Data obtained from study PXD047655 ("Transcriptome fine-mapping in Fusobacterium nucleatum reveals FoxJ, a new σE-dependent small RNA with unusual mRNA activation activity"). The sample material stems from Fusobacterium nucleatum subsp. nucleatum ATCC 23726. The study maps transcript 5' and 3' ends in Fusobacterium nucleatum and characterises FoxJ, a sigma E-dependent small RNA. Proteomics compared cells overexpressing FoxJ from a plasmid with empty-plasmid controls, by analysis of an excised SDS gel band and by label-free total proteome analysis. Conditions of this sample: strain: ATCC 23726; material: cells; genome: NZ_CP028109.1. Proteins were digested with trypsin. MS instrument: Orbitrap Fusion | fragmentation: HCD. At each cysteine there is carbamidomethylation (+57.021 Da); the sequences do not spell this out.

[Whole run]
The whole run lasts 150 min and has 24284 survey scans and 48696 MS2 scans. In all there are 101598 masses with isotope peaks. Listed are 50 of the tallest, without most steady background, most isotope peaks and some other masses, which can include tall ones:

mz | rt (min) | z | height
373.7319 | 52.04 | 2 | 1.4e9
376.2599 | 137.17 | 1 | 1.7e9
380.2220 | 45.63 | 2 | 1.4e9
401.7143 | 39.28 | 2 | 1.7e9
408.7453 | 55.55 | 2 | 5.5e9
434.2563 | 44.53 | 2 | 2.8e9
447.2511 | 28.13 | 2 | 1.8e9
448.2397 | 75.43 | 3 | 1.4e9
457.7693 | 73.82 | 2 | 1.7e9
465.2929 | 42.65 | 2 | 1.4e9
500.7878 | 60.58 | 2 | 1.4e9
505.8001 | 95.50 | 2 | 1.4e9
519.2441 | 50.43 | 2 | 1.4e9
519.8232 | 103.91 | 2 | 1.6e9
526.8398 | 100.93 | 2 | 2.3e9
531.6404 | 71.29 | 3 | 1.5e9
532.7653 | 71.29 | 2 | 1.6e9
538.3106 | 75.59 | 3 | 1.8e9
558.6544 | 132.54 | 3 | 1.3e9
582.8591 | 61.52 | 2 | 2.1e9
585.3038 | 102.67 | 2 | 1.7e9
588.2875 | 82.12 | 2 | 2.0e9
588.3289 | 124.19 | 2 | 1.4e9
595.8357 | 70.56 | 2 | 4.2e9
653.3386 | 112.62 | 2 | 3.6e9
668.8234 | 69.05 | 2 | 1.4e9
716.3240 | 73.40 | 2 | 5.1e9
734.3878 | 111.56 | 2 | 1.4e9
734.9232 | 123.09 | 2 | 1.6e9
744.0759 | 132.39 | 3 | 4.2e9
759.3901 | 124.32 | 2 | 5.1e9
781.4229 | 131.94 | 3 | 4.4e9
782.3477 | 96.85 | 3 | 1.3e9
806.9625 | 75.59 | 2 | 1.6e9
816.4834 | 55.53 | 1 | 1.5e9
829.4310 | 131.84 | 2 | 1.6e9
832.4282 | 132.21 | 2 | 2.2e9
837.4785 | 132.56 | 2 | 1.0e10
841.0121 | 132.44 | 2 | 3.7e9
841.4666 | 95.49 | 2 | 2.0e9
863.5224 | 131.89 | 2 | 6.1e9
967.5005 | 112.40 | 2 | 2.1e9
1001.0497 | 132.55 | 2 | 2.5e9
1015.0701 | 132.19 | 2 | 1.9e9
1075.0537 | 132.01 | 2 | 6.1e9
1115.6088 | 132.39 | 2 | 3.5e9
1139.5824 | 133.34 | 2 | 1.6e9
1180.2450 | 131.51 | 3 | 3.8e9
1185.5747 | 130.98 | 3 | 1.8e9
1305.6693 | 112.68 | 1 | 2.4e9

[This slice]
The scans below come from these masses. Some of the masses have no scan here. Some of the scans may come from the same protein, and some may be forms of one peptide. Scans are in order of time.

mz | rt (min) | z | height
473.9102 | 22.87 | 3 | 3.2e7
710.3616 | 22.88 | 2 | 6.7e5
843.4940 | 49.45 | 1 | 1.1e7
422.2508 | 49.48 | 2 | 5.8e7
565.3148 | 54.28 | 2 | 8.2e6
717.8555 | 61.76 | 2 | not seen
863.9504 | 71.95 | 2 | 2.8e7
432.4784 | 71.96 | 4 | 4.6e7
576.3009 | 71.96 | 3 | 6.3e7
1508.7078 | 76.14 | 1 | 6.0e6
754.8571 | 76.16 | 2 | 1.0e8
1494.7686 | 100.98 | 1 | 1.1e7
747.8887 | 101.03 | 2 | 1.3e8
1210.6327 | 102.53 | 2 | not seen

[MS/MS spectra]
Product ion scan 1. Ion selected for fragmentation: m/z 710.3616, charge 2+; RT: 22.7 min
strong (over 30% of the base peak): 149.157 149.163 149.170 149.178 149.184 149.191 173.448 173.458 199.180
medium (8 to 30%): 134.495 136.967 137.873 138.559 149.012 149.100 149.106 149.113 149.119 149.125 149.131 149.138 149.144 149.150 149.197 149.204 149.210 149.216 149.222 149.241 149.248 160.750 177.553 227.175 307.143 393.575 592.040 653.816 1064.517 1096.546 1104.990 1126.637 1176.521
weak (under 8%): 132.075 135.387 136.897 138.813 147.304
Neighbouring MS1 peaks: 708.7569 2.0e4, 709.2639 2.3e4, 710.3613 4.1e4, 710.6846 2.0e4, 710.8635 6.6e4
Putative peptide: ILEENKKEECK
Confidence in the match: strong, 90%
From: Putative UDP-3-O-[3-hydroxymyristoyl] glucosamine N-acyltransferase (lpxD2, D5RFG9)
Ion assignments: y2 at 307.143, y8 at 1064.517, y10²⁺ at 653.816, b2 at 227.175, y9-NH3 at 1176.521, b9-NH3 at 1096.546, a2 at 199.180

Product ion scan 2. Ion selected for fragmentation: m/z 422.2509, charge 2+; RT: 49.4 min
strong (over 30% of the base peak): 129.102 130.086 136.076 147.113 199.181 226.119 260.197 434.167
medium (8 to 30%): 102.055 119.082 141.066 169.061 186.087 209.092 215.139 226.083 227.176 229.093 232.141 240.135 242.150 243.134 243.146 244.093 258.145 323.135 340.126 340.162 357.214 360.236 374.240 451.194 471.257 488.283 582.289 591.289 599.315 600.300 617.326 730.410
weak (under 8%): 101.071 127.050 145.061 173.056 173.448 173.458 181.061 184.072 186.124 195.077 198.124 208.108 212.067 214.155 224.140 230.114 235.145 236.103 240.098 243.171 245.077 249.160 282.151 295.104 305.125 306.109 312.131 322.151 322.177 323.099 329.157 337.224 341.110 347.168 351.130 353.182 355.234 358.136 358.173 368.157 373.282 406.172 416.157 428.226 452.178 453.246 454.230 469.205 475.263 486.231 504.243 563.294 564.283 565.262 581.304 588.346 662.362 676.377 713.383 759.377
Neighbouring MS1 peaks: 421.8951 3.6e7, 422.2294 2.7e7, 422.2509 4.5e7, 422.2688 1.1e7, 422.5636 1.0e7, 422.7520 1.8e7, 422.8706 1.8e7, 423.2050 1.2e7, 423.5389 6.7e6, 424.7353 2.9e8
Putative peptide: LLENNKI
Confidence in the match: strong, 85%
From: Putative UDP-3-O-[3-hydroxymyristoyl] glucosamine N-acyltransferase (lpxD2, D5RFG9)
Ion assignments: y2 at 260.197, y3 at 374.240, y4 at 488.283, y5 at 617.326, y6 at 730.410, b2 at 227.176, y2-NH3 at 243.171, y3-NH3 at 357.214, y4-NH3 at 471.257, y5-H2O at 599.315, y5-NH3 at 600.300, y6-NH3 at 713.383, a2 at 199.181, int ENN-H2O at 340.126, int ENN at 358.136, int ENNK at 486.231, immonium E at 102.055

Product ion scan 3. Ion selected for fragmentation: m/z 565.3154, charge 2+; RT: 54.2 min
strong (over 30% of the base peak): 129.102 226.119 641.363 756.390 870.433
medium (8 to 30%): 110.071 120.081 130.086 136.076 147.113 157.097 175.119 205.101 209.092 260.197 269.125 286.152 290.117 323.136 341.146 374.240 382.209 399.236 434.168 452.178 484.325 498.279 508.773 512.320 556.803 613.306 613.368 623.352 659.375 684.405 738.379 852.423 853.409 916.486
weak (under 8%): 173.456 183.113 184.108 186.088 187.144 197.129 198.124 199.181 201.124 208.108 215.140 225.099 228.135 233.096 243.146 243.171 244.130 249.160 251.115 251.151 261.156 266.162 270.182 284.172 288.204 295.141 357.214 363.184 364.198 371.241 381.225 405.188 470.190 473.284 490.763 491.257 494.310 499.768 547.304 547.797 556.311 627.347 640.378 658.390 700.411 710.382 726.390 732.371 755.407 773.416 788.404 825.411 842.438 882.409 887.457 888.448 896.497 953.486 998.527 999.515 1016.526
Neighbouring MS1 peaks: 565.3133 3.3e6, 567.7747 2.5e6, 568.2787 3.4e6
Putative peptide: ERLLEN[Deamidated]NKI
Confidence in the match: very strong, 98%
From: Putative UDP-3-O-[3-hydroxymyristoyl] glucosamine N-acyltransferase (lpxD2, D5RFG9)
Ion assignments: y2 at 260.197, y3 at 374.240, b2 at 286.152, b3 at 399.236, b4 at 512.320, b5 at 641.363, b6 at 756.390, b7 at 870.433, b8 at 998.527, b8²⁺ at 499.768, y2-NH3 at 243.171, y3-NH3 at 357.214, b2-NH3 at 269.125, b3-H2O at 381.225, b3-NH3 at 382.209, b4-H2O at 494.310, b5-H2O at 623.352, b6-H2O at 738.379, b7-H2O at 852.423, b7-NH3 at 853.409, b8-H2O²⁺ at 490.763, b8-NH3²⁺ at 491.257, a3 at 371.241, a4 at 484.325, a5 at 613.368, a7 at 842.438, parent-H2O²⁺ at 556.311, parent-NH3²⁺ at 556.803

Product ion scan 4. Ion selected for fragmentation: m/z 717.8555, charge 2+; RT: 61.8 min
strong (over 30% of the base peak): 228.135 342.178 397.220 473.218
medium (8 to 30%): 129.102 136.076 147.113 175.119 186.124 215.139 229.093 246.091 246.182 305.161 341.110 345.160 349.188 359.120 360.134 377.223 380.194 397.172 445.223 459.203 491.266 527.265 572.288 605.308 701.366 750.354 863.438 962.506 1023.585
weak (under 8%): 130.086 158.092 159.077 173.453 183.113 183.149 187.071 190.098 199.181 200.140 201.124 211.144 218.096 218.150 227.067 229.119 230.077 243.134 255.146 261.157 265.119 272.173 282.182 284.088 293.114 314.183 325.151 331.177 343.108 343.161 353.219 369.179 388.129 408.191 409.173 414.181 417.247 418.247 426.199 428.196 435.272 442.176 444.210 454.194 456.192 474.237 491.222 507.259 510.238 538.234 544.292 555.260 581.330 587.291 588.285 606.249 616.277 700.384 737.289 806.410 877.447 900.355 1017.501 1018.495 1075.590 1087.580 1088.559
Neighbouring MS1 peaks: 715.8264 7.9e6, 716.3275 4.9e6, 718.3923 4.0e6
Putative peptide: EDNIVIYSNNPR as its M+1 isotope
Confidence in the match: very strong, 99%
From: Putative UDP-3-O-[3-hydroxymyristoyl] glucosamine N-acyltransferase (lpxD2, D5RFG9)
Ion assignments: y1 at 175.119, y2 at 272.173, y5 at 587.291, y6 at 750.354, y7 at 863.438, y8 at 962.506, y9 at 1075.590, b3 at 359.120, y1-NH3 at 158.092, y2-NH3 at 255.146, b2-H2O at 227.067, b3-H2O at 341.110, b4-H2O at 454.194, immonium Y at 136.076

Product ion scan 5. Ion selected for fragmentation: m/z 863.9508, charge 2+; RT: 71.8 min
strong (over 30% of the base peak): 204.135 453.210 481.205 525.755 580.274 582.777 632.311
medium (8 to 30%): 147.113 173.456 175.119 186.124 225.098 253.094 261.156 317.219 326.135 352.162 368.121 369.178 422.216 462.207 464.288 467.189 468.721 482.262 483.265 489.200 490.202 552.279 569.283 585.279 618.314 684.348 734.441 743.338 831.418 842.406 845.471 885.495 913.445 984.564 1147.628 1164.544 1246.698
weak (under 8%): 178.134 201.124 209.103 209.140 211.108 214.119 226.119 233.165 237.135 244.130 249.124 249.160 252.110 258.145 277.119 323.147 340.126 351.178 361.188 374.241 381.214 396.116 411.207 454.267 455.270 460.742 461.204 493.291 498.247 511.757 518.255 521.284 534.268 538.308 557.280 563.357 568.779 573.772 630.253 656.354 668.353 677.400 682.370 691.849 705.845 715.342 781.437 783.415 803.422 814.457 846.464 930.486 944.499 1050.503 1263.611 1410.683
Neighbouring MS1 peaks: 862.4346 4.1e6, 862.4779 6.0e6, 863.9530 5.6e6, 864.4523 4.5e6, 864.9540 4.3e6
Putative peptide: IDDHVYVAHNVFIGK
Confidence in the match: very strong, 99%
From: Putative UDP-3-O-[3-hydroxymyristoyl] glucosamine N-acyltransferase (lpxD2, D5RFG9)
Ion assignments: y1 at 147.113, y2 at 204.135, y3 at 317.219, y4 at 464.288, y5 at 563.357, y6 at 677.400, y7 at 814.457, y8 at 885.495, y9 at 984.564, y10 at 1147.628, y11 at 1246.698, b4 at 481.205, b5 at 580.274, b6 at 743.338, b7 at 842.406, b8 at 913.445, b9 at 1050.503, b9²⁺ at 525.755, b10 at 1164.544, b10²⁺ at 582.777, b11 at 1263.611, b11²⁺ at 632.311, b12 at 1410.683, b12²⁺ at 705.845, y2-H2O at 186.124, b2-H2O at 211.108, b3-H2O at 326.135, b10-H2O²⁺ at 573.772, a2 at 201.124, a4 at 453.210, a5 at 552.279, a6 at 715.342, int AH at 209.103, int HV-CO at 209.140, int NV at 214.119, int DH-CO at 225.098, int HV at 237.135, int HN at 252.110, int DH at 253.094, int AHN at 323.147, int HNV at 351.178, int DHV at 352.162, int NVF at 361.188, int DDH at 368.121, int VAHN at 422.216, int DDHV at 467.189, int HNVF at 498.247

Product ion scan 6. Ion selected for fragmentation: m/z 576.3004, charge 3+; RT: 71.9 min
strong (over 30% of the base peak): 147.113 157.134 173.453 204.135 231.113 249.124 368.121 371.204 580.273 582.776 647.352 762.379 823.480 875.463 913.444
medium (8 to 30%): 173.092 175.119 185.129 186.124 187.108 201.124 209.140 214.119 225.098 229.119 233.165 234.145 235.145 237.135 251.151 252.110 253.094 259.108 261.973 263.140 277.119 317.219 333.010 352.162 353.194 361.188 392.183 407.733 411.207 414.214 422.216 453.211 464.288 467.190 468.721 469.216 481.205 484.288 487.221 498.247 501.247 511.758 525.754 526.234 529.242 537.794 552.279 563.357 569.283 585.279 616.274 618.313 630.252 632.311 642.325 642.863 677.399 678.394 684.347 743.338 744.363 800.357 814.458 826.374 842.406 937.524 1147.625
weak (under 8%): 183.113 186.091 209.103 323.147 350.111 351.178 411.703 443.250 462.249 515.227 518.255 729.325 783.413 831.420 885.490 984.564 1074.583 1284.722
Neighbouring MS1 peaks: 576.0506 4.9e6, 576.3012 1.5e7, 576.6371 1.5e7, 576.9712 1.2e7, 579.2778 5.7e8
The same neutral mass as scan 5, in a different charge state and at about the same time. The peaks in common include scan 5's y3, y4, y5, y6, y7, y8, y9 and y10.
Putative peptide: IDDHVYVAHNVFIGK
Confidence in the match: very strong, 99%
From: Putative UDP-3-O-[3-hydroxymyristoyl] glucosamine N-acyltransferase (lpxD2, D5RFG9)
Ion assignments: y1 at 147.113, y2 at 204.135, y3 at 317.219, y4 at 464.288, y5 at 563.357, y6 at 677.399, y7 at 814.458, y7²⁺ at 407.733, y8 at 885.490, y8²⁺ at 443.250, y9 at 984.564, y10 at 1147.625, b2 at 229.119, b4 at 481.205, b5 at 580.273, b6 at 743.338, b7 at 842.406, b8 at 913.444, b9²⁺ at 525.754, b10²⁺ at 582.776, b11²⁺ at 632.311, y2-H2O at 186.124, y2-NH3 at 187.108, a2 at 201.124, a4 at 453.211, a5 at 552.279, int AHN at 323.147, int HNV at 351.178, int DHV at 352.162, int NVF at 361.188, int DDH at 368.121, int VAHN at 422.216, int DDHV at 467.190, int HNVF at 498.247, int DHVY at 515.227
Apparently also in the isolation window: EFIDYLHSK, charge 2, m/z 576.29; its peaks: y2 at 234.145, b2 at 277.119, y3 at 371.204, y4 at 484.288, y5 at 647.352, y6 at 762.379, y7 at 875.463

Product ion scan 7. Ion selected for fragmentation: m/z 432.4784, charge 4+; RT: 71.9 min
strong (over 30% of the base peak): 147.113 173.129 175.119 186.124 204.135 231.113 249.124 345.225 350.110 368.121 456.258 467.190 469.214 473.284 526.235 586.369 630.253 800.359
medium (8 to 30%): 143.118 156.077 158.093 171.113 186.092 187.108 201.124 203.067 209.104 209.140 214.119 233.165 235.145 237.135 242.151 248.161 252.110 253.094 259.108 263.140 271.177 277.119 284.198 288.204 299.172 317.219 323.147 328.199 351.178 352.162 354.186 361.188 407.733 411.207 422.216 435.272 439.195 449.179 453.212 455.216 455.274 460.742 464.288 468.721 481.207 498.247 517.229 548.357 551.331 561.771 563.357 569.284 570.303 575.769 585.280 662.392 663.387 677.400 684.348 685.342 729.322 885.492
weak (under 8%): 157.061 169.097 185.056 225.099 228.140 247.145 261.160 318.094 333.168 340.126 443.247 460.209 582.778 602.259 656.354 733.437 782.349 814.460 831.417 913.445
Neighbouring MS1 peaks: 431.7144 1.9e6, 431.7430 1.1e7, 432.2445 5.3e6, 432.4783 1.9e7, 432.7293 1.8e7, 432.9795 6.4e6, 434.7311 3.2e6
The same neutral mass as scan 5, at another charge and at about the same time. Recurring here: scan 5's y1, y2, y3, y4, y5, y6, y7 and y8.
Putative peptide: IDDHVYVAHNVFIGK
Confidence in the match: strong, 90%
From: Putative UDP-3-O-[3-hydroxymyristoyl] glucosamine N-acyltransferase (lpxD2, D5RFG9)
Ion assignments: y1 at 147.113, y2 at 204.135, y3 at 317.219, y4 at 464.288, y5 at 563.357, y6 at 677.400, y7 at 814.460, y7²⁺ at 407.733, y8 at 885.492, b4 at 481.207, b8 at 913.445, b10²⁺ at 582.778, y2-H2O at 186.124, y2-NH3 at 187.108, a2 at 201.124, a4 at 453.212
Apparently also in the isolation window: EFLQGLR, charge 2, m/z 431.74; its peaks: y1 at 175.119, b2 at 277.119, y2 at 288.204, y3 at 345.225, y4 at 473.284, y5 at 586.369, y6 at 733.437

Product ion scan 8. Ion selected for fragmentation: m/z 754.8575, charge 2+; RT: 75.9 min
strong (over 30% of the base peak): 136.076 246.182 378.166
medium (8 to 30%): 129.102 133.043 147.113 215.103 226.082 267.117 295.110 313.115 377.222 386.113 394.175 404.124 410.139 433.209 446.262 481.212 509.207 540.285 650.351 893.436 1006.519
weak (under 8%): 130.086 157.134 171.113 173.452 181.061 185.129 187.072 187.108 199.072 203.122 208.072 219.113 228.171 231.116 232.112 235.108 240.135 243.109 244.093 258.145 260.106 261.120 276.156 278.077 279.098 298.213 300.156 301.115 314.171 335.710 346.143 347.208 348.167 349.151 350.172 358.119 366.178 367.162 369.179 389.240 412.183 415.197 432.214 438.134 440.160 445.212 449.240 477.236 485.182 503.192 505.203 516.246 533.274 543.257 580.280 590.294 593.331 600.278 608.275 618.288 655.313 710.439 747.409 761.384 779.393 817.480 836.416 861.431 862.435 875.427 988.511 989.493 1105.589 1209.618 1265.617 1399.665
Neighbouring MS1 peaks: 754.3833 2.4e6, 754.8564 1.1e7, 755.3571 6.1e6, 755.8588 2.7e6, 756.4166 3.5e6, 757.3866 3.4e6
Putative peptide: ENCVIGGEGFGIEK
Confidence in the match: very strong, 99%
From: Putative UDP-3-O-[3-hydroxymyristoyl] glucosamine N-acyltransferase (lpxD2, D5RFG9)
Ion assignments: y1 at 147.113, y2 at 276.156, y3 at 389.240, y4 at 446.262, y5 at 593.331, y6 at 650.351, y7 at 779.393, y8 at 836.416, y9 at 893.436, y10 at 1006.519, y11 at 1105.589, y12 at 1265.617, b2 at 244.093, b3 at 404.124, b4 at 503.192, y1-H2O at 129.102, y1-NH3 at 130.086, y2-H2O at 258.145, y7-H2O at 761.384, y9-H2O at 875.427, y10-H2O at 988.511, y10-NH3 at 989.493, b2-H2O at 226.082, b3-H2O at 386.113, b4-H2O at 485.182, int GIE at 300.156, int GGEG at 301.115, immonium C(cam) at 133.043

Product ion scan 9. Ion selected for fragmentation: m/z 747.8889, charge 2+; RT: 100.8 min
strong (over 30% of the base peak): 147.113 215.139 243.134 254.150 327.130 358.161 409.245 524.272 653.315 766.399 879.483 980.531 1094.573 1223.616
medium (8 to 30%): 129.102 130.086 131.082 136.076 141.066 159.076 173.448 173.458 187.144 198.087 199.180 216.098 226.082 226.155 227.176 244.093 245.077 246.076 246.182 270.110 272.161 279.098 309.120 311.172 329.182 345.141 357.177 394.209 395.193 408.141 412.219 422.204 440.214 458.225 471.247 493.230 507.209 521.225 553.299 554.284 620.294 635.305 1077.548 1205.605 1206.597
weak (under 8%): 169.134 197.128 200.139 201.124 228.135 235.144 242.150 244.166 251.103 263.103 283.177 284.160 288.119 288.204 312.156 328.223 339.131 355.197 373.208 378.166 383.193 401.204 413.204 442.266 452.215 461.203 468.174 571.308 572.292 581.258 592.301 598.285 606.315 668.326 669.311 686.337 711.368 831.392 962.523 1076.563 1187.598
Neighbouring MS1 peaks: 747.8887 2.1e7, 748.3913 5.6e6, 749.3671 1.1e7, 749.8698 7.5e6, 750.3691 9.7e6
Putative peptide: GTIENTIIEDYVK
Confidence in the match: very strong, 99%
From: Putative UDP-3-O-[3-hydroxymyristoyl] glucosamine N-acyltransferase (lpxD2, D5RFG9)
Ion assignments: y1 at 147.113, y2 at 246.182, y3 at 409.245, y4 at 524.272, y5 at 653.315, y6 at 766.399, y7 at 879.483, y8 at 980.531, y9 at 1094.573, y10 at 1223.616, b2 at 159.076, b3 at 272.161, b4 at 401.204, y1-H2O at 129.102, y1-NH3 at 130.086, y5-H2O at 635.305, y8-H2O at 962.523, y9-H2O at 1076.563, y9-NH3 at 1077.548, y10-H2O at 1205.605, y10-NH3 at 1206.597, b2-H2O at 141.066, b3-H2O at 254.150, b4-H2O at 383.193, b6-H2O at 598.285, b7-H2O at 711.368, a2 at 131.082, a3 at 244.166, a4 at 373.208, int TI-CO at 187.144, int TI-H2O at 197.128, int NT-H2O at 198.087, int II-CO at 199.180, int TI at 215.139, int NT at 216.098, int EN-H2O at 226.082, int II at 227.176, int IE at 243.134, int EN at 244.093, int ED at 245.077, int DY-CO at 251.103, int DY at 279.098, int NTI-H2O at 311.172, int ENT-H2O at 327.130, int TII at 328.223, int NTI at 329.182, int ENT at 345.141, int IEN at 357.177, int IED at 358.161, int DYV at 378.166, int EDY at 408.141, int NTII at 442.266, int TIEN at 458.225, int IIED at 471.247, int EDYV at 507.209, int IEDY at 521.225, immonium Y at 136.076

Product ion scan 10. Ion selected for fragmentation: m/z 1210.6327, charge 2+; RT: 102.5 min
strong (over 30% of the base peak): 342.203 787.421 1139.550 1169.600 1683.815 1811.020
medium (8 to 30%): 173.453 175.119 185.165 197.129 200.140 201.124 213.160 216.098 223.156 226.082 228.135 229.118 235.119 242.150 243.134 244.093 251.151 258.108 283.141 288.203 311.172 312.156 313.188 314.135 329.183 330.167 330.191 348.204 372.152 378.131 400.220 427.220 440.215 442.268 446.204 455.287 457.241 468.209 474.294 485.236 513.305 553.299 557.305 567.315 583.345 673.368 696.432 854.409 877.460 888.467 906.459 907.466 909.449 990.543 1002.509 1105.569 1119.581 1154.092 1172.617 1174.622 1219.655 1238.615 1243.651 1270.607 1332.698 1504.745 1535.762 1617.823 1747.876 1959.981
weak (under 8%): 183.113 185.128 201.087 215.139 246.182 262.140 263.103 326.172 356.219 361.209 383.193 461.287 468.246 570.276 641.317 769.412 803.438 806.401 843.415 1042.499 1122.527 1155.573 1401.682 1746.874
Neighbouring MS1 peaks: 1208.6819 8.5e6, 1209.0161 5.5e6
Putative peptide: IPHIGGVEIGDNVEIGALTTVCR
Confidence in the match: strong, 90%
From: Putative UDP-3-O-[3-hydroxymyristoyl] glucosamine N-acyltransferase (lpxD2, D5RFG9)
Ion assignments: y1 at 175.119, y8 at 877.460, y9 at 990.543, y10 at 1119.581, y12 at 1332.698, y14 at 1504.745, y15 at 1617.823, y16 at 1746.874, y19 at 1959.981, y21²⁺ at 1105.569, y22²⁺ at 1154.092, b3 at 348.204, b4 at 461.287, b8 at 803.438, b3-H2O at 330.191, y16+i at 1747.876

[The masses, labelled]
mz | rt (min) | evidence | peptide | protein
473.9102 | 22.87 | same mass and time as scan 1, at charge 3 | ILEENKKEECK | lpxD2
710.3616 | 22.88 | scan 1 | ILEENKKEECK | lpxD2
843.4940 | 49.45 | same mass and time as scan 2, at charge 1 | LLENNKI | lpxD2
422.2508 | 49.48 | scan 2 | LLENNKI | lpxD2
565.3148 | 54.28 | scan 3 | ERLLEN[Deamidated]NKI | lpxD2
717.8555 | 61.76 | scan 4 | EDNIVIYSNNPR as its M+1 isotope | lpxD2
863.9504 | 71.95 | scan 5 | IDDHVYVAHNVFIGK | lpxD2
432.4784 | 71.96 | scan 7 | IDDHVYVAHNVFIGK | lpxD2
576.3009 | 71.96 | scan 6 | IDDHVYVAHNVFIGK | lpxD2
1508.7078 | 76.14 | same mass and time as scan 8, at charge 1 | ENCVIGGEGFGIEK | lpxD2
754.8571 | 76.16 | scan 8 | ENCVIGGEGFGIEK | lpxD2
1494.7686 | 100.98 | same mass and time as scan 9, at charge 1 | GTIENTIIEDYVK | lpxD2
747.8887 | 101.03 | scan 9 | GTIENTIIEDYVK | lpxD2
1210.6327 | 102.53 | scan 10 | IPHIGGVEIGDNVEIGALTTVCR | lpxD2

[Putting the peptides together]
- Scans 1, 2, 3, 4, 5, 6, 7, 8, 9 and 10: 8 peptides of Putative UDP-3-O-[3-hydroxymyristoyl] glucosamine N-acyltransferase (lpxD2, D5RFG9). These scans cover residues 72-83, 93-103, 162-175, 184-234 and 309-317 of its 317 residues.